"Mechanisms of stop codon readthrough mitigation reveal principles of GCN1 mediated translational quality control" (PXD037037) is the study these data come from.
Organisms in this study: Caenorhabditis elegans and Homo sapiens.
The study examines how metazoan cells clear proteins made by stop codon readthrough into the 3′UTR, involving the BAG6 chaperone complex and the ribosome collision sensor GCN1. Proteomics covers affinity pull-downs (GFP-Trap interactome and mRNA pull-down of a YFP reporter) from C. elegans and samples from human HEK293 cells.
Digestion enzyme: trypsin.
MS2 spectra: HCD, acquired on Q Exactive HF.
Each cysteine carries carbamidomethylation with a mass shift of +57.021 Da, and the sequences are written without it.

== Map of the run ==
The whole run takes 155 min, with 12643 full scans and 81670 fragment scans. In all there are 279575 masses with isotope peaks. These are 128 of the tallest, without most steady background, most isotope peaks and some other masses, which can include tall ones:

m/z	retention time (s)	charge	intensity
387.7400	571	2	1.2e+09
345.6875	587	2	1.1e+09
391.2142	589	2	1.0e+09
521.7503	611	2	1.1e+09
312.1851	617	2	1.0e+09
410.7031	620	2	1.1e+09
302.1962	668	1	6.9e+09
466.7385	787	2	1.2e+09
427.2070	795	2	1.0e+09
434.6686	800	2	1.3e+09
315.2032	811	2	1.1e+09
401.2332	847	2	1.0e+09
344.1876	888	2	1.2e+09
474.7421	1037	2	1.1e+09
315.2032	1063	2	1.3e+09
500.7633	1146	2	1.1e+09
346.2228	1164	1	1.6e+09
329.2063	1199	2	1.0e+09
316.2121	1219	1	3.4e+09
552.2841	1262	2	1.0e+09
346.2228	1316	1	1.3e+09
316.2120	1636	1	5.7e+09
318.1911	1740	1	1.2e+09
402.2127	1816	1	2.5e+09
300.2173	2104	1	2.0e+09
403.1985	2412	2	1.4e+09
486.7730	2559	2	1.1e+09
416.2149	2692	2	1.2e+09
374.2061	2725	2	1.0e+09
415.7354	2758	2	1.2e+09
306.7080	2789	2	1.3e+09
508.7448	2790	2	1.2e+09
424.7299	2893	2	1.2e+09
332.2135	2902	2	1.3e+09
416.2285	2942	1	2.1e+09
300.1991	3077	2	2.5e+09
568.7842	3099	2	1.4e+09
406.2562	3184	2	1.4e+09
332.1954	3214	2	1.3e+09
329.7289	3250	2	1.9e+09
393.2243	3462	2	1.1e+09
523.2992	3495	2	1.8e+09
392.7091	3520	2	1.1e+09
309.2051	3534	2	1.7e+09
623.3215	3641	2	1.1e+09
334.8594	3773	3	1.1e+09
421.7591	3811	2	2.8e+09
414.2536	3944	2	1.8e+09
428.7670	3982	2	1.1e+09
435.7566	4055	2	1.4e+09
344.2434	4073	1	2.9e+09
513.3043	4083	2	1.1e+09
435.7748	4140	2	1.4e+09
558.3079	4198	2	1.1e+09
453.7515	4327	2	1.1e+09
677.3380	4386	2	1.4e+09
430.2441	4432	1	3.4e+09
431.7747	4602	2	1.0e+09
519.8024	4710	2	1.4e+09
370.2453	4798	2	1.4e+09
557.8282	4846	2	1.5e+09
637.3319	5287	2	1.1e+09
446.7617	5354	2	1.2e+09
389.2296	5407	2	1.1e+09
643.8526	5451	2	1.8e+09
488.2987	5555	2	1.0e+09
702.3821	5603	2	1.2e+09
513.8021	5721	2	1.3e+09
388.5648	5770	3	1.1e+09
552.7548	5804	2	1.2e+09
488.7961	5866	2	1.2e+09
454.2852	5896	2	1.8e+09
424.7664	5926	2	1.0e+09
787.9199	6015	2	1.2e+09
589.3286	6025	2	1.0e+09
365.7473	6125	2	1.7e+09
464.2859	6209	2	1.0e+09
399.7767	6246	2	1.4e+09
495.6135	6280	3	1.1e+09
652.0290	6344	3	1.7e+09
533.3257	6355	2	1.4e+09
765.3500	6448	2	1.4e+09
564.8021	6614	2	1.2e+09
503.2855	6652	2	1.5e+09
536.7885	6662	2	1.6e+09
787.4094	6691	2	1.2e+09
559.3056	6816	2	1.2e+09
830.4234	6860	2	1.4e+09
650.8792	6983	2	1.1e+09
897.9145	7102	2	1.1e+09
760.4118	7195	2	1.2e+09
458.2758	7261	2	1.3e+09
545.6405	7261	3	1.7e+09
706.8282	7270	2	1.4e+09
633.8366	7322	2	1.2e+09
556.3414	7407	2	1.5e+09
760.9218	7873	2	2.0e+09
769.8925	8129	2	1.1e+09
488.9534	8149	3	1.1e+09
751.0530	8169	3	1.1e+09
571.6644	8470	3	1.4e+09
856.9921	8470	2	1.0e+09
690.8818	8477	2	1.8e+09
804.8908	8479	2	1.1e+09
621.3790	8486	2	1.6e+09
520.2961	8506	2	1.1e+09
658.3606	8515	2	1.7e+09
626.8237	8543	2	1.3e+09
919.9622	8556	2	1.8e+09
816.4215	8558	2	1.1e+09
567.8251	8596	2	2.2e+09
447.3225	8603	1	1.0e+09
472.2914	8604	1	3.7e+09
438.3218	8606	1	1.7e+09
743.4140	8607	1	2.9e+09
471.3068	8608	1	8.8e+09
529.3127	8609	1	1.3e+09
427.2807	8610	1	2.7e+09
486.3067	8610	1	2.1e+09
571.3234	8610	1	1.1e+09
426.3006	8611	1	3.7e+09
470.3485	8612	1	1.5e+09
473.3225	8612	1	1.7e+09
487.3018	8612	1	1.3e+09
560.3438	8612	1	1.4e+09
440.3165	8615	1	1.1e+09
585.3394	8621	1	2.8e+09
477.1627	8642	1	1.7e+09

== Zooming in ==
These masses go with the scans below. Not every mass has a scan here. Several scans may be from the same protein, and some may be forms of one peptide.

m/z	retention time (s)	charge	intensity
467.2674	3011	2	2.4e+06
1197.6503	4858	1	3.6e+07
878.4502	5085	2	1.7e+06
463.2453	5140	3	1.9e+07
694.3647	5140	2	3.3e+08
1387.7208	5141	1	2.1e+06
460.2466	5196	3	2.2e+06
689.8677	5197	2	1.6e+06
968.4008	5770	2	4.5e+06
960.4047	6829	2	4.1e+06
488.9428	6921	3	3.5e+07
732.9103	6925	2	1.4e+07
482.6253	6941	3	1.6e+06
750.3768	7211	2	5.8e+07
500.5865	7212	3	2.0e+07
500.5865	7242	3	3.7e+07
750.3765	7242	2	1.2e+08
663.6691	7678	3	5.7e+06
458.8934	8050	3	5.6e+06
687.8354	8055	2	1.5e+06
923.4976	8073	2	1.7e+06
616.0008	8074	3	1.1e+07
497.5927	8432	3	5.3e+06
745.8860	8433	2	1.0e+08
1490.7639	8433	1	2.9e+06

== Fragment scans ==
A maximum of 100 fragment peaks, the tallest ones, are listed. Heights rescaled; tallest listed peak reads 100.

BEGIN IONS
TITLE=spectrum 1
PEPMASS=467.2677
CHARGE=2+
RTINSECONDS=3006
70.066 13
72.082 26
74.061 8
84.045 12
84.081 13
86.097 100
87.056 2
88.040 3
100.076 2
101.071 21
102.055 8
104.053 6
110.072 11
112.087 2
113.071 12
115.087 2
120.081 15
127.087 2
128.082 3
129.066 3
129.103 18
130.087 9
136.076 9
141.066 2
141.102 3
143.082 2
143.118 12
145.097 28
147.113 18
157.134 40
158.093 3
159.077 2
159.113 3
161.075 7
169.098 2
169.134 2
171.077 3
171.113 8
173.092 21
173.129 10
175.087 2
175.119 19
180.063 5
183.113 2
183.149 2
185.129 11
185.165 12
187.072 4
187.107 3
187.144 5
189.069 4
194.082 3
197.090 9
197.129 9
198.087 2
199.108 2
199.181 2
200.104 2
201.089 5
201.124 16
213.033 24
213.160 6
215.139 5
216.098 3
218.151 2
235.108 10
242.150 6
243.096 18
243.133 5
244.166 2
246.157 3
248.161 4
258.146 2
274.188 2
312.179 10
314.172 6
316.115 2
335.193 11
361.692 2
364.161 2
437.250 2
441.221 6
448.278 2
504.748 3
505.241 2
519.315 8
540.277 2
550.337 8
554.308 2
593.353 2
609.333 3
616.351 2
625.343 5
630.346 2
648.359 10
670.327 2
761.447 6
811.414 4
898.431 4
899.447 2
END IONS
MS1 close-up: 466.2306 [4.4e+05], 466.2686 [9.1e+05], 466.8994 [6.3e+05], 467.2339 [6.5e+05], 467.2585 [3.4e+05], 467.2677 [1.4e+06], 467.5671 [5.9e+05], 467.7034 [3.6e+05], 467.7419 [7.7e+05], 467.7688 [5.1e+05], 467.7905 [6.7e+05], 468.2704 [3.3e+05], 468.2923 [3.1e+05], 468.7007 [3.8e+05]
Call: TAIEAISTK
Match probability: 99%
Alternatives: -
Annotation: 147.113 [y1], 248.161 [y2], 335.193 [y3], 448.278 [y4], 519.315 [y5], 648.359 [y6], 761.447 [y7], 173.092 [b2], 129.103 [y1-H2O], 130.087 [y1-NH3], 630.346 [y6-H2O], 74.061 [a1], 145.097 [a2], 314.172 [int(AIE)], 84.045 [Imm-E-H2O], 84.081 [Imm-K-NH3], 86.097 [Imm-L/I], 102.055 [Imm-E]

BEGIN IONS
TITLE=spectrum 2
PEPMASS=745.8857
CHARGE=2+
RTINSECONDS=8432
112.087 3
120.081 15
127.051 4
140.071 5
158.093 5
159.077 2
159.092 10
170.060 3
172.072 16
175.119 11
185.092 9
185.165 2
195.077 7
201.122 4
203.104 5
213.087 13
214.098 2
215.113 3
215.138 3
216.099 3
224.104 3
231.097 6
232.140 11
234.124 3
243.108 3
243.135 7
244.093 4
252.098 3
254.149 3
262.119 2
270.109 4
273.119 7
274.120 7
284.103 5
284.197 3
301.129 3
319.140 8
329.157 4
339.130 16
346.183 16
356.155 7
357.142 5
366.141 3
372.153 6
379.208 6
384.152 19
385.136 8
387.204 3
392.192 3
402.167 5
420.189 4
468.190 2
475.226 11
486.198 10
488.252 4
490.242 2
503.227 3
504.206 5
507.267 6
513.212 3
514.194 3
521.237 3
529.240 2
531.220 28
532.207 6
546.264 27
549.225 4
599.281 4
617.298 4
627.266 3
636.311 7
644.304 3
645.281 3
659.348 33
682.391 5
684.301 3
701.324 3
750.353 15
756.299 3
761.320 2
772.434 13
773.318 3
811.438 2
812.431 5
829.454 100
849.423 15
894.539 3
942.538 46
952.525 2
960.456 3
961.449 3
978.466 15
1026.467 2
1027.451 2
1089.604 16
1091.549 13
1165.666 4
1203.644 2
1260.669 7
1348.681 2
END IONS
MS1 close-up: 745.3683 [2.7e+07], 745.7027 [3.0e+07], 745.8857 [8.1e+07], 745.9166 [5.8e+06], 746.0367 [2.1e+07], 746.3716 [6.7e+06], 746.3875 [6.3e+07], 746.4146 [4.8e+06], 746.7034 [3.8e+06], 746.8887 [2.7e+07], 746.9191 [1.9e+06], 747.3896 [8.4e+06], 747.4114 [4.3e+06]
Call: ETGNFLGLLAENGR
Match probability: 99%
Alternatives: -
Annotation: 175.119 [y1], 232.140 [y2], 346.183 [y3], 475.226 [y4], 546.264 [y5], 659.348 [y6], 772.434 [y7], 829.454 [y8], 942.538 [y9], 1089.604 [y10], 1203.644 [y11], 1260.669 [y12], 231.097 [b2], 402.167 [b4], 158.093 [y1-NH3], 215.113 [y2-NH3], 329.157 [y3-NH3], 529.240 [y5-NH3], 811.438 [y8-H2O], 812.431 [y8-NH3], 213.087 [b2-H2O], 270.109 [b3-H2O], 384.152 [b4-H2O], 385.136 [b4-NH3], 531.220 [b5-H2O], 532.207 [b5-NH3], 644.304 [b6-H2O], 701.324 [b7-H2O], 203.104 [a2], 159.077 [int(TG)], 172.072 [int(GN)], 216.099 [int(EN-CO)], 234.124 [int(NF-CO)], 244.093 [int(EN)], 262.119 [int(NF)], 273.119 [int(TGN)], 284.197 [int(LGL)], 319.140 [int(GNF)], 372.153 [int(AENG)], 420.189 [int(TGNF)], 112.087 [Imm-R-NH3], 120.081 [Imm-F]
Probable co-eluting peptide: WNTENQLGTVIEVNEQFGR, 3+, precursor 745.37. Ions: 301.129 [b2], 379.208 [y3], 507.267 [y4], 636.311 [y5], 750.353 [y6], 773.318 [b6], 849.423 [y7], 978.466 [y8], 1091.549 [y9], 1348.681 [y12]

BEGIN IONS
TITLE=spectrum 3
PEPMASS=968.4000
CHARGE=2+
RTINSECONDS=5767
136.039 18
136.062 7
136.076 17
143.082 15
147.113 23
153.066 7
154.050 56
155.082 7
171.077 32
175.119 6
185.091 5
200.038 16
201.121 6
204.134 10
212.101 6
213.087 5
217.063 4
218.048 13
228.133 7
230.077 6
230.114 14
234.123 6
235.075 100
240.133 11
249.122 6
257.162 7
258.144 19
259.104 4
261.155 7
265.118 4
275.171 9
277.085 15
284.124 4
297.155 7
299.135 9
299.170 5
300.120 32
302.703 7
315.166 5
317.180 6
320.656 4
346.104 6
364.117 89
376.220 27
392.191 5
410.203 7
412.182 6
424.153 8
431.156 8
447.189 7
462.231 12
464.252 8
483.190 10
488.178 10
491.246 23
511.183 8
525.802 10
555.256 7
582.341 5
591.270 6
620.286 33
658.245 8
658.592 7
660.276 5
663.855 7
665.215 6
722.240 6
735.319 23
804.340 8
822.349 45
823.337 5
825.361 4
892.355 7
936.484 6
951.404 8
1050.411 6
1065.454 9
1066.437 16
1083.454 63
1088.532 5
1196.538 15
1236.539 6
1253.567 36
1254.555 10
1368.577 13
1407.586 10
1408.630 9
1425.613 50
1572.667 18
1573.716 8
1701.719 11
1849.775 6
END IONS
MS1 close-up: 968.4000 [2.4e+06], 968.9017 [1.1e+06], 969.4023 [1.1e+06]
Call: SM[Oxidation]EFGDGINFSDEDTQK
Match probability: 99%
Alternatives: -
Annotation: 147.113 [y1], 275.171 [y2], 376.220 [y3], 491.246 [y4], 620.286 [y5], 735.319 [y6], 822.349 [y7], 1083.454 [y9], 1196.538 [y10], 1253.567 [y11], 1368.577 [y12], 1425.613 [y13], 1572.667 [y14], 1701.719 [y15], 235.075 [b2], 364.117 [b3], 511.183 [b4], 257.162 [y2-H2O], 258.144 [y2-NH3], 804.340 [y7-H2O], 951.404 [y8-H2O], 1065.454 [y9-H2O], 1066.437 [y9-NH3], 1236.539 [y11-NH3], 1407.586 [y13-H2O], 171.077 [b2-CH4SO], 217.063 [b2-H2O], 300.120 [b3-CH4SO], 346.104 [b3-H2O], 447.189 [b4-CH4SO], 665.215 [b6-H2O], 722.240 [b7-H2O], 483.190 [a4], 212.101 [int(TQ-H2O)], 228.133 [int(IN)], 230.077 [int(GDG)], 230.114 [int(TQ)], 277.085 [int(M[Oxidation]E)], 424.153 [int(M[Oxidation]EF)], 462.231 [int(INFS)]

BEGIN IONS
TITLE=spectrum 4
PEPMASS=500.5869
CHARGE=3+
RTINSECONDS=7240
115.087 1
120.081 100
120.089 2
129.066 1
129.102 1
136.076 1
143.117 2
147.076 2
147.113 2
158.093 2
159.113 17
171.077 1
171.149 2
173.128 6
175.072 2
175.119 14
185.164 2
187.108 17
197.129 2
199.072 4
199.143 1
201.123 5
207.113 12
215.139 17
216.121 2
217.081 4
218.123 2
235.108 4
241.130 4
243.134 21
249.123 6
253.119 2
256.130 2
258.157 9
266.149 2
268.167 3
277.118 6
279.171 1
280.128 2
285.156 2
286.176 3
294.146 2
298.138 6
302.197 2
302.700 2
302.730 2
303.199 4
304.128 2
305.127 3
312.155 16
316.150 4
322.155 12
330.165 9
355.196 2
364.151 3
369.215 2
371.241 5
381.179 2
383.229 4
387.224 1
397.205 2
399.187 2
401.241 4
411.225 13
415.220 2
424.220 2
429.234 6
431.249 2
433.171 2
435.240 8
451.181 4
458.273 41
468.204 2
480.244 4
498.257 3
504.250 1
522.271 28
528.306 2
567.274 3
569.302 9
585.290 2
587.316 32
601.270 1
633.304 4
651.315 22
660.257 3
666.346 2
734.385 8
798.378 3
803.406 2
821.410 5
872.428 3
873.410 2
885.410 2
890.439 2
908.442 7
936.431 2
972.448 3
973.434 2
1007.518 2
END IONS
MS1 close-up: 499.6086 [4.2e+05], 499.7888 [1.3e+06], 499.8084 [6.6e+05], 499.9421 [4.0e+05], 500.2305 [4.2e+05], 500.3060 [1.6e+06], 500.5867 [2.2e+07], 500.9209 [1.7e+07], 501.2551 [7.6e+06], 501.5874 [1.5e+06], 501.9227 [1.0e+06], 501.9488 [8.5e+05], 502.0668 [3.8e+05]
Call: LESVVSSFESIM[Oxidation]R
Match probability: 99%
Alternatives: -
Annotation: 175.119 [y1], 322.155 [y2], 435.240 [y3], 218.123 [y3 2+], 522.271 [y4], 651.315 [y5], 798.378 [y6], 885.410 [y7], 972.448 [y8], 243.134 [b2], 330.165 [b3], 429.234 [b4], 528.306 [b5], 158.093 [y1-NH3], 258.157 [y2-CH4SO], 305.127 [y2-NH3], 371.241 [y3-CH4SO], 458.273 [y4-CH4SO], 587.316 [y5-CH4SO], 633.304 [y5-H2O], 734.385 [y6-CH4SO], 908.442 [y8-CH4SO], 1007.518 [y9-CH4SO], 312.155 [b3-H2O], 411.225 [b4-H2O], 215.139 [a2], 401.241 [a4], 147.076 [int(SS-CO)], 159.113 [int(SV-CO)], 171.149 [int(VV-CO)], 173.128 [int(SI-CO)], 175.072 [int(SS)], 187.108 [int(SV)], 199.072 [int(ES-H2O)], 199.143 [int(VV)], 201.123 [int(SI)], 207.113 [int(SF-CO)], 217.081 [int(ES)], 235.108 [int(SF)], 249.123 [int(FE-CO)], 268.167 [int(SVV-H2O)], 277.118 [int(FE)], 286.176 [int(SVV)], 298.138 [int(ESV-H2O)], 316.150 [int(ESV)], 364.151 [int(SFE)], 415.220 [int(ESVV)], 451.181 [int(SSFE)], 120.081 [Imm-F]

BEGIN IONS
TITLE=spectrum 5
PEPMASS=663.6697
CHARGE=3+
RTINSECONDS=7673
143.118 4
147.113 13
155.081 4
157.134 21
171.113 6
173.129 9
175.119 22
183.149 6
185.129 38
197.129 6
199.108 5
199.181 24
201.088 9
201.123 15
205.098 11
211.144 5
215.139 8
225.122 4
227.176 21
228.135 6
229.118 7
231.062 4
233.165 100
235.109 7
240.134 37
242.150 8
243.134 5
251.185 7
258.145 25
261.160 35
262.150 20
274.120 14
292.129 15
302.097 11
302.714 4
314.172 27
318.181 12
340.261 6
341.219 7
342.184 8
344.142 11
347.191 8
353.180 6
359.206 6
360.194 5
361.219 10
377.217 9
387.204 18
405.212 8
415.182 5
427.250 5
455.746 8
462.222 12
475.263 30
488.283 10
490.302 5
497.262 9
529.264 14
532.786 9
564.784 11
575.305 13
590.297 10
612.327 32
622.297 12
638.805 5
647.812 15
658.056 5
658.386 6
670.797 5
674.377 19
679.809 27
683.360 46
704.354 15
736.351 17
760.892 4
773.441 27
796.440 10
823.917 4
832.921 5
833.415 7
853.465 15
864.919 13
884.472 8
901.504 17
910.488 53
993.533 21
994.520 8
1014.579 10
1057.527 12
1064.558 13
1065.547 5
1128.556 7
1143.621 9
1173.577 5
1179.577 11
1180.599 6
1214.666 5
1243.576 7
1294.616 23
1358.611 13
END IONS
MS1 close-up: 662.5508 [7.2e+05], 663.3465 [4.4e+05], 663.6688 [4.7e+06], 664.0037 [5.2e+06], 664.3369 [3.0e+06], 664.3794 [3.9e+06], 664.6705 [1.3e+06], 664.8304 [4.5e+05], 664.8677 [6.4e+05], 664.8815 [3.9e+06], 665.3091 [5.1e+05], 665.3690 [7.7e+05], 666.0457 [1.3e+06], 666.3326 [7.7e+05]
Call: LFGSLIDDAM[Oxidation]GGIAHNVSR
Match probability: 99%
Alternatives: -
Annotation: 175.119 [y1], 262.150 [y2], 361.219 [y3], 475.263 [y4], 612.327 [y5], 683.360 [y6], 342.184 [y6 2+], 796.440 [y7], 853.465 [y8], 910.488 [y9], 455.746 [y9 2+], 1057.527 [y10], 529.264 [y10 2+], 1128.556 [y11], 564.784 [y11 2+], 1243.576 [y12], 622.297 [y12 2+], 1358.611 [y13], 679.809 [y13 2+], 736.351 [y14 2+], 864.919 [y17 2+], 261.160 [b2], 318.181 [b3], 405.212 [b4], 497.262 [y10-CH4SO 2+], 1064.558 [y11-CH4SO], 532.786 [y11-CH4SO 2+], 590.297 [y12-CH4SO 2+], 1294.616 [y13-CH4SO], 647.812 [y13-CH4SO 2+], 670.797 [y13-H2O 2+], 704.354 [y14-CH4SO 2+], 832.921 [y17-CH4SO 2+], 387.204 [b4-H2O], 233.165 [a2], 377.217 [a4], 143.118 [int(GI-CO)], 171.113 [int(GI)], 173.129 [int(SL-CO)], 199.181 [int(LI-CO)], 201.123 [int(SL)], 205.098 [int(FG)], 227.176 [int(LI)], 228.135 [int(GGI)], 229.118 [int(ID)], 231.062 [int(DD)], 240.134 [int(GSL-H2O)], 242.150 [int(GIA)], 258.145 [int(GSL)], 274.120 [int(FGS-H2O)], 292.129 [int(FGS)], 302.097 [int(DDA)], 344.142 [int(IDD)], 415.182 [int(IDDA)]
Probable co-eluting peptide: LAELQVVLDAEK, 2+, precursor 664.38. Ions: 147.113 [y1], 185.129 [b2], 314.172 [b3], 347.191 [y3], 462.222 [y4], 575.305 [y5], 773.441 [y7], 901.504 [y8], 1014.579 [y9], 1143.621 [y10], 1214.666 [y11]

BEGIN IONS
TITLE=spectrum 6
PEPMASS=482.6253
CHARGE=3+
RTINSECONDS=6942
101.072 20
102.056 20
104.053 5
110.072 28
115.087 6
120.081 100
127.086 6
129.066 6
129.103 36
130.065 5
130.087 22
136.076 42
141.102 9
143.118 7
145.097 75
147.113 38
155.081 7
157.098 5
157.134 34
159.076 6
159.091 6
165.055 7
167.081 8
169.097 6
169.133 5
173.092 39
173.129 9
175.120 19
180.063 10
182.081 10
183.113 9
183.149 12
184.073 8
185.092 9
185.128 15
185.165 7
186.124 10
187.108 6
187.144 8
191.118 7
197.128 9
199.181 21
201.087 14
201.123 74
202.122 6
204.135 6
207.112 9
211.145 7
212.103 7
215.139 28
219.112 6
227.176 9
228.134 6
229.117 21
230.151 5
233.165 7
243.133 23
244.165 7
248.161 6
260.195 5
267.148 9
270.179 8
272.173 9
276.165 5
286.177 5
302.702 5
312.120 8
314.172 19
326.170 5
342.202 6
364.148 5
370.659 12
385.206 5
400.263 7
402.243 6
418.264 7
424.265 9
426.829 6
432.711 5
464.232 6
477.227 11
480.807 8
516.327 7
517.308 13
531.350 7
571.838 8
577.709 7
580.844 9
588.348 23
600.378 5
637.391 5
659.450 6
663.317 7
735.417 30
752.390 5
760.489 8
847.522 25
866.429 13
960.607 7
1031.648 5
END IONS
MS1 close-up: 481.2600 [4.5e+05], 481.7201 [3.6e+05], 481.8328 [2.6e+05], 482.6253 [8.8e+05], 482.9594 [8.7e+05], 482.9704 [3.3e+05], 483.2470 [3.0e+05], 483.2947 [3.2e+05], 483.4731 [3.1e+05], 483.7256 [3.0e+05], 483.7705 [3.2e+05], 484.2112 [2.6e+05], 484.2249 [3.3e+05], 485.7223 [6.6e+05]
Against scan 1, this peptide measures about 512.33 Da heavier. The peaks in common include scan 1's b2, y1 and y2. Shifted by that mass: scan 1's y3 to 847.522 (y8 here), y4 to 960.607 (y9 here), y5 to 1031.648 (y10 here).
Call: TAIEAISTKLGLTK
Match probability: 99%
Alternatives: -
Annotation: 147.113 [y1], 248.161 [y2], 418.264 [y4], 531.350 [y5], 659.450 [y6], 760.489 [y7], 847.522 [y8], 424.265 [y8 2+], 960.607 [y9], 480.807 [y9 2+], 1031.648 [y10], 516.327 [y10 2+], 580.844 [y11 2+], 637.391 [y12 2+], 173.092 [b2], 286.177 [b3], 129.103 [y1-H2O], 130.087 [y1-NH3], 230.151 [y2-H2O], 400.263 [y4-H2O], 201.123 [y4-NH3 2+], 571.838 [y11-H2O 2+], 155.081 [b2-H2O], 145.097 [a2], 314.172 [int(AIE)], 385.206 [int(AIEA)], 102.056 [Imm-E]

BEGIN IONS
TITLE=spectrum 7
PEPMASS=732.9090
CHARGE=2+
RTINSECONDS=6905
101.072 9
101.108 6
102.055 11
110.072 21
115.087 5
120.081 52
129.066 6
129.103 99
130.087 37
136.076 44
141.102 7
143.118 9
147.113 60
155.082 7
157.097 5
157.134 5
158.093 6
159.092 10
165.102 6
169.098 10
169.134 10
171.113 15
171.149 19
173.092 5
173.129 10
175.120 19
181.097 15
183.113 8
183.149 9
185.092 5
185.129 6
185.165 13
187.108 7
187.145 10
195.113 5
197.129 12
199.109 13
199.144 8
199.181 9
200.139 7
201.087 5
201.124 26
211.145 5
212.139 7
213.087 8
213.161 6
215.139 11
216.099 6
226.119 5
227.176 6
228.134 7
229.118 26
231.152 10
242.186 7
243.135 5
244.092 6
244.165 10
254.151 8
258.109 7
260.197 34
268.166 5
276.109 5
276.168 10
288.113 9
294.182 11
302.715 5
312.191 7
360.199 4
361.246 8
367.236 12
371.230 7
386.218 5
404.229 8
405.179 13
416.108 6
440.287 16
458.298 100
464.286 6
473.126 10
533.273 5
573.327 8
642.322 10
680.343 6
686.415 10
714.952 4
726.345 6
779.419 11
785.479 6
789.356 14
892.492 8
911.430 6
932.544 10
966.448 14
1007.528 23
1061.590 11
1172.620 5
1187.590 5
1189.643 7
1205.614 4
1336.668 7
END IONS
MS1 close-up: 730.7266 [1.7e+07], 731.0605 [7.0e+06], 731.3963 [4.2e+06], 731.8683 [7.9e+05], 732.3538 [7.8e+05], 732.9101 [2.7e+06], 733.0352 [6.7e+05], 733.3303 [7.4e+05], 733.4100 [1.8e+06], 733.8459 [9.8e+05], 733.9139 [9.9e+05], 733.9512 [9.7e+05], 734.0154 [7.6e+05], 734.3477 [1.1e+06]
Call: KFQEFVLDPTLK
Match probability: 99%
Alternatives: -
Annotation: 147.113 [y1], 260.197 [y2], 361.246 [y3], 458.298 [y4], 573.327 [y5], 686.415 [y6], 785.479 [y7], 932.544 [y8], 1061.590 [y9], 1189.643 [y10], 276.168 [b2], 404.229 [b3], 533.273 [b4], 680.343 [b5], 779.419 [b6], 892.492 [b7], 1007.528 [b8], 1205.614 [b10], 129.103 [y1-H2O], 130.087 [y1-NH3], 242.186 [y2-H2O], 440.287 [y4-H2O], 1172.620 [y10-NH3], 386.218 [b3-H2O], 101.108 [a1], 294.182 [int(PTL-H2O)], 312.191 [int(PTL)], 405.179 [int(FQE)], 101.072 [Imm-Q], 102.055 [Imm-E], 120.081 [Imm-F]

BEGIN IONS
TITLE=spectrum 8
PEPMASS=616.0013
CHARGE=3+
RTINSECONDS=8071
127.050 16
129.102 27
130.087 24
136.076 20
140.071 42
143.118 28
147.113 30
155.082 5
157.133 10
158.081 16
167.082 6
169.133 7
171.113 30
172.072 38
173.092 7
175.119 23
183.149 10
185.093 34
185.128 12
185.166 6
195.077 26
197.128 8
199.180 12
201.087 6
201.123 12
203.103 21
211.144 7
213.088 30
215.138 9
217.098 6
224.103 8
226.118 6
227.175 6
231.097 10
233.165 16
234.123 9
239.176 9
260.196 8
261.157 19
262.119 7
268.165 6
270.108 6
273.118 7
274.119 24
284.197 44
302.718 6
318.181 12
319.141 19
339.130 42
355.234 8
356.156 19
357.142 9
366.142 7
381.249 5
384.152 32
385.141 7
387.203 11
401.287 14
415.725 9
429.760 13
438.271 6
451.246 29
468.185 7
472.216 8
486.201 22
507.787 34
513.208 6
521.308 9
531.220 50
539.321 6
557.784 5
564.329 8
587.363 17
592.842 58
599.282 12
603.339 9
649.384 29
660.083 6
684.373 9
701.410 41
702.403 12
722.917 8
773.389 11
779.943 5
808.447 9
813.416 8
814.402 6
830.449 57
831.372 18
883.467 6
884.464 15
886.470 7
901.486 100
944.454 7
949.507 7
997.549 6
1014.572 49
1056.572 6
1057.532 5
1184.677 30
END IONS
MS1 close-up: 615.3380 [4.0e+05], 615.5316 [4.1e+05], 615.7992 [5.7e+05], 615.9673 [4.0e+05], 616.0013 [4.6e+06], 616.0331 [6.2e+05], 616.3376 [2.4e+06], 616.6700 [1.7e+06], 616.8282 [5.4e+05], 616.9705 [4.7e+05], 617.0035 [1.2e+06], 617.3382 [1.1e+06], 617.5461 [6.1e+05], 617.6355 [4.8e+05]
Relative to scan 2, this peptide measures about 355.23 Da heavier. Recurring here: that scan's b2. Shifted by that mass: that scan's y2 to 587.363 (y5 here), y3 to 701.410 (y6 here), y4 to 830.449 (y7 here), y5 to 901.486 (y8 here), y6 to 1014.572 (y9 here).
Call: ETGNFLGLLAENGRLNK
Match probability: 99%
Alternatives: -
Annotation: 147.113 [y1], 261.157 [y2], 587.363 [y5], 701.410 [y6], 830.449 [y7], 415.725 [y7 2+], 901.486 [y8], 451.246 [y8 2+], 1014.572 [y9], 507.787 [y9 2+], 564.329 [y10 2+], 1184.677 [y11], 592.842 [y11 2+], 649.384 [y12 2+], 722.917 [y13 2+], 779.943 [y14 2+], 808.447 [y15 2+], 231.097 [b2], 129.102 [y1-H2O], 130.087 [y1-NH3], 684.373 [y6-NH3], 813.416 [y7-NH3], 883.467 [y8-H2O], 884.464 [y8-NH3], 997.549 [y9-NH3], 213.088 [b2-H2O], 270.108 [b3-H2O], 384.152 [b4-H2O], 385.141 [b4-NH3], 531.220 [b5-H2O], 814.402 [b8-H2O], 203.103 [a2], 143.118 [int(LG-CO)], 157.133 [int(LA-CO)], 171.113 [int(LG)], 172.072 [int(GN)], 173.092 [int(AE-CO)], 185.128 [int(LA)], 199.180 [int(LL-CO)], 201.087 [int(AE)], 227.175 [int(LL)], 234.123 [int(NF-CO)], 262.119 [int(NF)], 273.118 [int(TGN)], 284.197 [int(LGL)], 318.181 [int(FLG)], 319.141 [int(GNF)], 355.234 [int(GLLA)]

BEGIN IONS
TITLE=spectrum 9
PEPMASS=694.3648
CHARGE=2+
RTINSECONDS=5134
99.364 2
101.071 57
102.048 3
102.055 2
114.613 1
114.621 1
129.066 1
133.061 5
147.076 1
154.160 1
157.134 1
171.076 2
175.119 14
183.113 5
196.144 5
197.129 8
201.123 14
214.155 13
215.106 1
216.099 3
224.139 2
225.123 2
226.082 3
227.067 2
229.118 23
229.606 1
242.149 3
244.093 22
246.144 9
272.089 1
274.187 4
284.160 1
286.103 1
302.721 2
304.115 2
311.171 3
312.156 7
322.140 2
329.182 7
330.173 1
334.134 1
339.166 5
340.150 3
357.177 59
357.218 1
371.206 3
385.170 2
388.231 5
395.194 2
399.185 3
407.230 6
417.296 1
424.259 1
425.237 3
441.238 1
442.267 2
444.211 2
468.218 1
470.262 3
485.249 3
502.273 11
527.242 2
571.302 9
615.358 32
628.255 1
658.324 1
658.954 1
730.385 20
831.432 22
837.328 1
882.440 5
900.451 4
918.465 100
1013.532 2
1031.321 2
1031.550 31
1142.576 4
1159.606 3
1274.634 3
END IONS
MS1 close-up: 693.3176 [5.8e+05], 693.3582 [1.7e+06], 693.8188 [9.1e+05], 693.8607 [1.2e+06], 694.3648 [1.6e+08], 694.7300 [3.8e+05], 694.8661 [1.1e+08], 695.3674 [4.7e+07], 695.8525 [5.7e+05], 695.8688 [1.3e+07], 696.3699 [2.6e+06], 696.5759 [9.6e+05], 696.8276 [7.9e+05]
Call: LDQISTDLNNVR
Match probability: 99%
Alternatives: -
Annotation: 175.119 [y1], 274.187 [y2], 388.231 [y3], 502.273 [y4], 615.358 [y5], 730.385 [y6], 831.432 [y7], 918.465 [y8], 1031.550 [y9], 1159.606 [y10], 1274.634 [y11], 229.118 [b2], 357.177 [b3], 470.262 [b4], 371.206 [y3-NH3], 485.249 [y4-NH3], 900.451 [y8-H2O], 1013.532 [y9-H2O], 1142.576 [y10-NH3], 571.302 [y10-H2O 2+], 339.166 [b3-H2O], 340.150 [b3-NH3], 201.123 [a2], 329.182 [a3], 442.267 [a4], 214.155 [int(QI-CO)], 216.099 [int(DQ-CO)], 242.149 [int(QI)], 244.093 [int(DQ)], 286.103 [int(STD-H2O)], 304.115 [int(STD)], 444.211 [int(DQIS)], 101.071 [Imm-Q]

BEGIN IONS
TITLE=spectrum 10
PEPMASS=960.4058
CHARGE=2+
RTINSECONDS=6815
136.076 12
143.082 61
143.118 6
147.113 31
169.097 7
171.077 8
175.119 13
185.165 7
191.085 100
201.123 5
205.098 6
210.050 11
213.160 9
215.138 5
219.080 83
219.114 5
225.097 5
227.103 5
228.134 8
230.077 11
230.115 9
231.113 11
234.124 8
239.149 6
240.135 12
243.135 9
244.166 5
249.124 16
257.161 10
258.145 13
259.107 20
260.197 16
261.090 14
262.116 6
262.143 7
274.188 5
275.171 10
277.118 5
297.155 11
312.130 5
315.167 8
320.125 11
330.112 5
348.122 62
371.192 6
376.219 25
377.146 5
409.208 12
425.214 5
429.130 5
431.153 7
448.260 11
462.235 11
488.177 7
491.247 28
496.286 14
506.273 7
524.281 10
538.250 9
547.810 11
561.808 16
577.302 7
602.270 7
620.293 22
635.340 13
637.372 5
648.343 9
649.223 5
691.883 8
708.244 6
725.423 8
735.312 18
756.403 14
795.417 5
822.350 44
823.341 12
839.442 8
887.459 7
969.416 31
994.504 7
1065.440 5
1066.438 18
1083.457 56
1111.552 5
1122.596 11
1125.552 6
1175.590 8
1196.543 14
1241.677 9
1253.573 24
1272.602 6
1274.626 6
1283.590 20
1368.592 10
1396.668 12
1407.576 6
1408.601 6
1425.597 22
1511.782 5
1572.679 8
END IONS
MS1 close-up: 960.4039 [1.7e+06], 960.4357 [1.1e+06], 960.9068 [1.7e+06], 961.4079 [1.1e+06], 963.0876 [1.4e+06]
Against scan 3, the neutral mass is about 15.99 Da lighter. Shared peaks include scan 3's y5, y6, y7, y9, y10, y11, y12 and y14. Moved by the same mass: scan 3's b2 to 219.080, b3 to 348.122.
Call: SMEFGDGINFSDEDTQK
Match probability: 99%
Alternatives: -
Annotation: 147.113 [y1], 275.171 [y2], 376.219 [y3], 491.247 [y4], 620.293 [y5], 735.312 [y6], 822.350 [y7], 969.416 [y8], 1083.457 [y9], 1196.543 [y10], 1253.573 [y11], 1368.592 [y12], 1572.679 [y14], 219.080 [b2], 348.122 [b3], 257.161 [y2-H2O], 258.145 [y2-NH3], 1065.440 [y9-H2O], 1066.438 [y9-NH3], 330.112 [b3-H2O], 649.223 [b6-H2O], 191.085 [a2], 320.125 [a3], 205.098 [int(FG)], 228.134 [int(IN)], 230.077 [int(GDG)], 230.115 [int(TQ)], 249.124 [int(EF-CO)], 259.107 [int(EF-H2O)], 261.090 [int(ME)], 277.118 [int(EF)], 377.146 [int(FGDG)], 462.235 [int(INFS)]

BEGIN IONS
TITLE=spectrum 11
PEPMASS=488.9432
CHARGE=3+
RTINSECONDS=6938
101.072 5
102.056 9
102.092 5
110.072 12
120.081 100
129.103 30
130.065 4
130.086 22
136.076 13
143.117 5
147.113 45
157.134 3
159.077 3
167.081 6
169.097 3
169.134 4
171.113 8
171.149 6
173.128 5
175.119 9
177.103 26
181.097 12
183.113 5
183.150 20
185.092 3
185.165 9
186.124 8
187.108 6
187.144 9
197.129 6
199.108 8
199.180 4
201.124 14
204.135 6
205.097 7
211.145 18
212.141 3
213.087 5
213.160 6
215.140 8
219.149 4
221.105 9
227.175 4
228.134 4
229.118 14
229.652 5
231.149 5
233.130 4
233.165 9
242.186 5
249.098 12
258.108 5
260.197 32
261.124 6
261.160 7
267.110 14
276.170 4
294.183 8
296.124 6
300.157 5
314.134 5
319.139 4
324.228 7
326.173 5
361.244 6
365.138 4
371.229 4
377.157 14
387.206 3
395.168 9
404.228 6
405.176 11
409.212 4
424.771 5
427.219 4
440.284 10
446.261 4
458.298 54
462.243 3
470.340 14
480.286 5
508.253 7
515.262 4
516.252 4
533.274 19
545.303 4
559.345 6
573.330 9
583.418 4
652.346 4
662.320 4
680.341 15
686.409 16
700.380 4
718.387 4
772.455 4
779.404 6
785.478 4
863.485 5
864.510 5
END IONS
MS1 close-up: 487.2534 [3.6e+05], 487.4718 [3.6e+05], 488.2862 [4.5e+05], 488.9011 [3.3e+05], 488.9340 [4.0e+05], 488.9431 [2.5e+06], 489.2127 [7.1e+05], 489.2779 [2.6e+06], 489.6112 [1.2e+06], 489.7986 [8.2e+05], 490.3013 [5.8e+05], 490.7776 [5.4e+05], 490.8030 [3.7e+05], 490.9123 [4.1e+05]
Same neutral mass as scan 7, in a different charge state. The peaks in common include that scan's b6, y1, y2, y3, y4, y5, y6 and y7.
Call: KFQEFVLDPTLK
Match probability: 99%
Alternatives: -
Annotation: 147.113 [y1], 260.197 [y2], 361.244 [y3], 458.298 [y4], 229.652 [y4 2+], 573.330 [y5], 686.409 [y6], 785.478 [y7], 276.170 [b2], 404.228 [b3], 533.274 [b4], 680.341 [b5], 779.404 [b6], 129.103 [y1-H2O], 130.086 [y1-NH3], 242.186 [y2-H2O], 440.284 [y4-H2O], 387.206 [b3-NH3], 515.262 [b4-H2O], 652.346 [a5], 296.124 [int(DPT-H2O)], 314.134 [int(DPT)], 326.173 [int(LDP)], 405.176 [int(FQE)], 427.219 [int(LDPT)], 101.072 [Imm-Q], 102.056 [Imm-E], 120.081 [Imm-F]

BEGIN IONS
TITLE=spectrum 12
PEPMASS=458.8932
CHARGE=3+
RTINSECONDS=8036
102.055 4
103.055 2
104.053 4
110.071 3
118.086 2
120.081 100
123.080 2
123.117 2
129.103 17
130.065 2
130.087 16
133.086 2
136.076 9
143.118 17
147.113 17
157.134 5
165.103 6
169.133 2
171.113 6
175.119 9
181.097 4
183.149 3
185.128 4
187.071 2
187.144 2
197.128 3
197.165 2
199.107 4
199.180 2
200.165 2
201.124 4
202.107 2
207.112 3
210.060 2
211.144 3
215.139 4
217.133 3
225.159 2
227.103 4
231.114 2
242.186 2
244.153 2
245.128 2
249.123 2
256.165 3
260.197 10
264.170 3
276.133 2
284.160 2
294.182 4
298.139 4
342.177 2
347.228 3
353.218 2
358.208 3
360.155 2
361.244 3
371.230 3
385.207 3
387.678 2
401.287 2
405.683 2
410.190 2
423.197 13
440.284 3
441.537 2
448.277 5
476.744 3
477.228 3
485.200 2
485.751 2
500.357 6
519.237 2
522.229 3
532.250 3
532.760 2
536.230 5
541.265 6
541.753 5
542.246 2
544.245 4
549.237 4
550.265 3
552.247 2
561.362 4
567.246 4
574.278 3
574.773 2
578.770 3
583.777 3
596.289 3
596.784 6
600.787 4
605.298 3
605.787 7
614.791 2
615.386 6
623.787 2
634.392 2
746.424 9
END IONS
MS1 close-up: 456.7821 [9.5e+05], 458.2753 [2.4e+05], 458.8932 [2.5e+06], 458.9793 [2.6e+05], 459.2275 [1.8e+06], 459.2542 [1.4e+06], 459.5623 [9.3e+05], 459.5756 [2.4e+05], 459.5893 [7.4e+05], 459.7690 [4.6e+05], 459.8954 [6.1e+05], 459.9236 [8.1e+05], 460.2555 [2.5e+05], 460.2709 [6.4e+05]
Compared with scan 7, the neutral mass is about 90.15 Da lighter. Shared peaks include scan 7's y1, y2 and y3.
Call: FQEFVLDPTLK, carrying a calcium ion in place of two protons (+37.947 Da) at an undetermined site
Match probability: 90%
Alternatives: -
Annotation: 147.113 [y1], 260.197 [y2], 361.244 [y3], 485.751 [y8 2+], 550.265 [y9 2+], 276.133 [b2], 552.247 [b4], 129.103 [y1-H2O], 130.087 [y1-NH3], 242.186 [y2-H2O], 440.284 [y4-H2O], 476.744 [y8-H2O 2+], 477.228 [y8-NH3 2+], 541.265 [y9-H2O 2+], 541.753 [y9-NH3 2+], 605.298 [y10-H2O 2+], 605.787 [y10-NH3 2+], 102.055 [Imm-E], 120.081 [Imm-F]

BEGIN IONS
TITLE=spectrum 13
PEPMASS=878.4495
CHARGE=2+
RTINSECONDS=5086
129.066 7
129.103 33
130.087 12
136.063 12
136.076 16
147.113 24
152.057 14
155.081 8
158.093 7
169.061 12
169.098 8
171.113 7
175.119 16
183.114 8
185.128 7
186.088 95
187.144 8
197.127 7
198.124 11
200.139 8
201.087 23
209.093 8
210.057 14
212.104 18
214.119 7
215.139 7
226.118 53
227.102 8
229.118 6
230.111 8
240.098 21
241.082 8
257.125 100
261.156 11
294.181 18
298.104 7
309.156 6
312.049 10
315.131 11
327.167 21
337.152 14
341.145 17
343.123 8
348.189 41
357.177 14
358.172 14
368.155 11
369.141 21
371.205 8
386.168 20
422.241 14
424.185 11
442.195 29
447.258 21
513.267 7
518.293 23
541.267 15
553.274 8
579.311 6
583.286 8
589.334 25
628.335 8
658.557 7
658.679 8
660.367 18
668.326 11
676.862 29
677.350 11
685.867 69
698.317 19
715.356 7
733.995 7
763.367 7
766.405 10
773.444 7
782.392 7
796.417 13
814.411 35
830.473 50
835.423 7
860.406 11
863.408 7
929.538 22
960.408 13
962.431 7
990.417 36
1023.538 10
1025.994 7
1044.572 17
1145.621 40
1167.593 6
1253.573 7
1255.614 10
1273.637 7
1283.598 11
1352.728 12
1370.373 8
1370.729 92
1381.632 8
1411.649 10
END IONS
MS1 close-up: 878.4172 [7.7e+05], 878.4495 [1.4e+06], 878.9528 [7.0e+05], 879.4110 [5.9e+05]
Call: ANAEPQTDVGLAAAVSNK
Match probability: 99%
Alternatives: -
Annotation: 147.113 [y1], 261.156 [y2], 348.189 [y3], 447.258 [y4], 518.293 [y5], 589.334 [y6], 660.367 [y7], 773.444 [y8], 830.473 [y9], 929.538 [y10], 1044.572 [y11], 1145.621 [y12], 1370.729 [y14], 685.867 [y14 2+], 186.088 [b2], 257.125 [b3], 386.168 [b4], 129.103 [y1-H2O], 130.087 [y1-NH3], 628.335 [y13-H2O 2+], 1352.728 [y14-H2O], 676.862 [y14-H2O 2+], 677.350 [y14-NH3 2+], 169.061 [b2-NH3], 240.098 [b3-NH3], 368.155 [b4-H2O], 369.141 [b4-NH3], 158.093 [a2], 358.172 [a4], 171.113 [int(GL)], 185.128 [int(LA)], 198.124 [int(PQ-CO)], 201.087 [int(AE)], 209.093 [int(EP-H2O)], 212.104 [int(QT-H2O)], 214.119 [int(AAA)], 226.118 [int(PQ)], 227.102 [int(EP)], 230.111 [int(QT)], 309.156 [int(PQT-H2O)], 315.131 [int(NAE)], 327.167 [int(PQT)], 442.195 [int(PQTD)]

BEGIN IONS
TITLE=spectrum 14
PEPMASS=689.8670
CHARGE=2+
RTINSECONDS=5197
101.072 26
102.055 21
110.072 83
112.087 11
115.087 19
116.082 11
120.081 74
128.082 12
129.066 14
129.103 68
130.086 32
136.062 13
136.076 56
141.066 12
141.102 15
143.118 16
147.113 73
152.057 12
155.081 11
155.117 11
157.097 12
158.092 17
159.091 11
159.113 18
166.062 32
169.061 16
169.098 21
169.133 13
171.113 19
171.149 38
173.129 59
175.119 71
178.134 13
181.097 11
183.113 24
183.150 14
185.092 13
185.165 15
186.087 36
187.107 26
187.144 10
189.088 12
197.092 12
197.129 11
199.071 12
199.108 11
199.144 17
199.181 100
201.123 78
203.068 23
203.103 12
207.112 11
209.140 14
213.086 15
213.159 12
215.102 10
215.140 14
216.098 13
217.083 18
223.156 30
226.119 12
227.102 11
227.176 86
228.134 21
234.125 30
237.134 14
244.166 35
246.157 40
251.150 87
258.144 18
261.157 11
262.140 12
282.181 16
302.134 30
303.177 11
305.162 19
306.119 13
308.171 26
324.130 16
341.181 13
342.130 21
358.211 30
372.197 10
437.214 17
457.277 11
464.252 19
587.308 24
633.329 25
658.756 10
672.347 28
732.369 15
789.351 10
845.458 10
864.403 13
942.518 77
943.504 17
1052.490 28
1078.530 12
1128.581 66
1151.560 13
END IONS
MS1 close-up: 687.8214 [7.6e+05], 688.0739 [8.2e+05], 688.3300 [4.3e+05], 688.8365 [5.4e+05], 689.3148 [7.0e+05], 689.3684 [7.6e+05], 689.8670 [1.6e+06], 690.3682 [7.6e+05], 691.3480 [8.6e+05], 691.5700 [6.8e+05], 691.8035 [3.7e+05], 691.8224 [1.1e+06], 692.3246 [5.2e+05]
Call: LHGEPIGLWNSR
Match probability: 99%
Alternatives: -
Annotation: 175.119 [y1], 732.369 [y6], 845.458 [y7], 942.518 [y8], 1128.581 [y10], 633.329 [y11 2+], 251.150 [b2], 308.171 [b3], 437.214 [b4], 158.092 [y1-NH3], 223.156 [a2], 306.119 [int(HGE-H2O)], 324.130 [int(HGE)], 102.055 [Imm-E], 110.072 [Imm-H], 112.087 [Imm-R-NH3], 159.091 [Imm-W]

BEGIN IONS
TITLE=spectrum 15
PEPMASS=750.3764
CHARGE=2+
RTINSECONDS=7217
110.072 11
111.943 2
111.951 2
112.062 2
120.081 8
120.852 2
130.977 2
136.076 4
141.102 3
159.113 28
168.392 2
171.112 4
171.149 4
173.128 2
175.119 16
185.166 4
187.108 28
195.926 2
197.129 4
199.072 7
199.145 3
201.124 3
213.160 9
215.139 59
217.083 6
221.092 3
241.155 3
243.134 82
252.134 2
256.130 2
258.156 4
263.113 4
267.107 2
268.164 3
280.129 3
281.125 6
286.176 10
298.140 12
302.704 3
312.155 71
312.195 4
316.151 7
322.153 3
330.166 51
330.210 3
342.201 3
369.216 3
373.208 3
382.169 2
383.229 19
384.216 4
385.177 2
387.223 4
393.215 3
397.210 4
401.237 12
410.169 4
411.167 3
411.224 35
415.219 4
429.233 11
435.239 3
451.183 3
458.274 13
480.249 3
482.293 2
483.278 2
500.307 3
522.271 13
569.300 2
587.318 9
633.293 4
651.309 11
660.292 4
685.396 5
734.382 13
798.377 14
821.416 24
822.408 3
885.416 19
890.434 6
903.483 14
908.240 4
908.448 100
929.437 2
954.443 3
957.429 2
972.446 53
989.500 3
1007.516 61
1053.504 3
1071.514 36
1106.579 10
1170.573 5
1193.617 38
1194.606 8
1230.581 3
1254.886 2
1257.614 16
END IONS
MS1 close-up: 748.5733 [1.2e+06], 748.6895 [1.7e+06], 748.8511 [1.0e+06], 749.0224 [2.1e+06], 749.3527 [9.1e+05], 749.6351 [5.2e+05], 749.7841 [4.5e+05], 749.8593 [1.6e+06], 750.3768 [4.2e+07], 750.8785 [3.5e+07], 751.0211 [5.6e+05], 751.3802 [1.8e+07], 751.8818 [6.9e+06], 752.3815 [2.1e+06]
Same neutral mass as scan 4, at another charge and at about the same time. The peaks in common include that scan's y1, y2, y3, y4, y5, y6, y7 and y8.
Call: LESVVSSFESIM[Oxidation]R
Match probability: 99%
Alternatives: -
Annotation: 175.119 [y1], 322.153 [y2], 435.239 [y3], 522.271 [y4], 651.309 [y5], 798.377 [y6], 885.416 [y7], 972.446 [y8], 1071.514 [y9], 1170.573 [y10], 1257.614 [y11], 243.134 [b2], 330.166 [b3], 429.233 [b4], 258.156 [y2-CH4SO], 458.274 [y4-CH4SO], 587.318 [y5-CH4SO], 633.293 [y5-H2O], 734.382 [y6-CH4SO], 821.416 [y7-CH4SO], 908.448 [y8-CH4SO], 954.443 [y8-H2O], 1007.516 [y9-CH4SO], 1053.504 [y9-H2O], 1106.579 [y10-CH4SO], 1193.617 [y11-CH4SO], 312.155 [b3-H2O], 411.224 [b4-H2O], 215.139 [a2], 401.237 [a4], 159.113 [int(SV-CO)], 171.149 [int(VV-CO)], 173.128 [int(SI-CO)], 187.108 [int(SV)], 199.072 [int(ES-H2O)], 199.145 [int(VV)], 201.124 [int(SI)], 217.083 [int(ES)], 268.164 [int(SVV-H2O)], 286.176 [int(SVV)], 298.140 [int(ESV-H2O)], 316.151 [int(ESV)], 373.208 [int(SVVS)], 415.219 [int(ESVV)], 451.183 [int(SSFE)], 120.081 [Imm-F]

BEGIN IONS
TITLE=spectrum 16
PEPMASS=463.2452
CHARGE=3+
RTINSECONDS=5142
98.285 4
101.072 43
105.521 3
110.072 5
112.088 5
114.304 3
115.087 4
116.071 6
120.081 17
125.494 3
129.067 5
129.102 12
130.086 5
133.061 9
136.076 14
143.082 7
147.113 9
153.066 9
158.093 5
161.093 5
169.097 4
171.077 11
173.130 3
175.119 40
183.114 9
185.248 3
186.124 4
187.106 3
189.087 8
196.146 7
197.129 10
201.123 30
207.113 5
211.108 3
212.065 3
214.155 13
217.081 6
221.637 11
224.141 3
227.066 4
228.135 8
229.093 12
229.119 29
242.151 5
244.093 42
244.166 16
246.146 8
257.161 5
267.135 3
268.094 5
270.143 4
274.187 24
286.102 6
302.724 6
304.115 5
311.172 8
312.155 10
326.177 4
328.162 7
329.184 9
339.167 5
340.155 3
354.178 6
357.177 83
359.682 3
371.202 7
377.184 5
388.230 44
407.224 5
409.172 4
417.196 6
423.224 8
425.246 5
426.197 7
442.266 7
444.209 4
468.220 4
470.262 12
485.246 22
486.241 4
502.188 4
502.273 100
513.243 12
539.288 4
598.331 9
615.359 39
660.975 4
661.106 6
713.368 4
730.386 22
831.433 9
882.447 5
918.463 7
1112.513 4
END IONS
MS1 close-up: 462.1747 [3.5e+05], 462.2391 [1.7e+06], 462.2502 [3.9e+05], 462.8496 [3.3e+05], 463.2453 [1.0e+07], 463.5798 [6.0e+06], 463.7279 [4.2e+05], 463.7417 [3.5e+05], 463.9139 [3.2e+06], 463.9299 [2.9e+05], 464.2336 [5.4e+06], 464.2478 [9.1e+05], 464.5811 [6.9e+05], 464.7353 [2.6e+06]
The same neutral mass as scan 9, in a different charge state and at about the same time. Recurring here: that scan's y1, y2, y3, y4, y5, y6, y7 and y8.
Call: LDQISTDLNNVR
Match probability: 99%
Alternatives: -
Annotation: 175.119 [y1], 274.187 [y2], 388.230 [y3], 502.273 [y4], 615.359 [y5], 730.386 [y6], 831.433 [y7], 918.463 [y8], 229.119 [b2], 357.177 [b3], 470.262 [b4], 158.093 [y1-NH3], 257.161 [y2-NH3], 371.202 [y3-NH3], 485.246 [y4-NH3], 598.331 [y5-NH3], 211.108 [b2-H2O], 339.167 [b3-H2O], 539.288 [b5-H2O], 201.123 [a2], 329.184 [a3], 442.266 [a4], 161.093 [int(ST-CO)], 171.077 [int(ST-H2O)], 189.087 [int(ST)], 214.155 [int(QI-CO)], 217.081 [int(TD)], 228.135 [int(LN)], 229.093 [int(NN)], 242.151 [int(QI)], 244.093 [int(DQ)], 286.102 [int(STD-H2O)], 304.115 [int(STD)], 328.162 [int(NNV)], 417.196 [int(ISTD)], 444.209 [int(DQIS)], 101.072 [Imm-Q], 112.088 [Imm-R-NH3]

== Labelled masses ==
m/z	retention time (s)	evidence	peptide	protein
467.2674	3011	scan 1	TAIEAISTK	atp-3
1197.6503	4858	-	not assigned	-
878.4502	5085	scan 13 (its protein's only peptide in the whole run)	ANAEPQTDVGLAAAVSNK	tmyb-1 (rests on one peptide)
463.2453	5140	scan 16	LDQISTDLNNVR	atp-3
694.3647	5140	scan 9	LDQISTDLNNVR	atp-3
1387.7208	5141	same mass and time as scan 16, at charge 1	LDQISTDLNNVR	atp-3
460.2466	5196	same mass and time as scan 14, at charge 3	LHGEPIGLWNSR	epi-1
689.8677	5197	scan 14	LHGEPIGLWNSR	epi-1
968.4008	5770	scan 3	SM[Oxidation]EFGDGINFSDEDTQK	mrps-30
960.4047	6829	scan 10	SMEFGDGINFSDEDTQK	mrps-30
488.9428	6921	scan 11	KFQEFVLDPTLK	atp-3
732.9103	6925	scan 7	KFQEFVLDPTLK	atp-3
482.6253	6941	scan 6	TAIEAISTKLGLTK	atp-3
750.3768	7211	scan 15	LESVVSSFESIM[Oxidation]R	atp-3
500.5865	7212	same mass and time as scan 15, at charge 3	LESVVSSFESIM[Oxidation]R	atp-3
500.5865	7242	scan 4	LESVVSSFESIM[Oxidation]R	atp-3
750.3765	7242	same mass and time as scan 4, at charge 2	LESVVSSFESIM[Oxidation]R	atp-3
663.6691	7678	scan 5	LFGSLIDDAM[Oxidation]GGIAHNVSR	mrps-30
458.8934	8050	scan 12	FQEFVLDPTLK with a calcium ion in place of two protons (+37.947 Da) (unlocalised)	atp-3
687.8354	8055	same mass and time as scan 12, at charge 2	FQEFVLDPTLK and a calcium ion in place of two protons (+37.947 Da), position not fixed by the fragments	atp-3
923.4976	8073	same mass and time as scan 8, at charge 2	ETGNFLGLLAENGRLNK	atp-3
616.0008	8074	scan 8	ETGNFLGLLAENGRLNK	atp-3
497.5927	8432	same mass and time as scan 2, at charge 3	ETGNFLGLLAENGR	atp-3
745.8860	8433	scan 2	ETGNFLGLLAENGR	atp-3
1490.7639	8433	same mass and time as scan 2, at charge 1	ETGNFLGLLAENGR	atp-3

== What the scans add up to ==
- Scans 1, 2, 4, 6, 7, 8, 9, 11, 12, 15 and 16: 8 peptides of Oligomycin sensitivity conferral protein (atp-3, Q7JNG1). These scans cover residues 69-80, 88-99 and 105-148 of its 228 residues.
- Scans 3, 5 and 10: 2 peptides of Mitochondrial Ribosomal Protein, Small (mrps-30, O61818). These scans cover residues 192-227 of its 523 residues.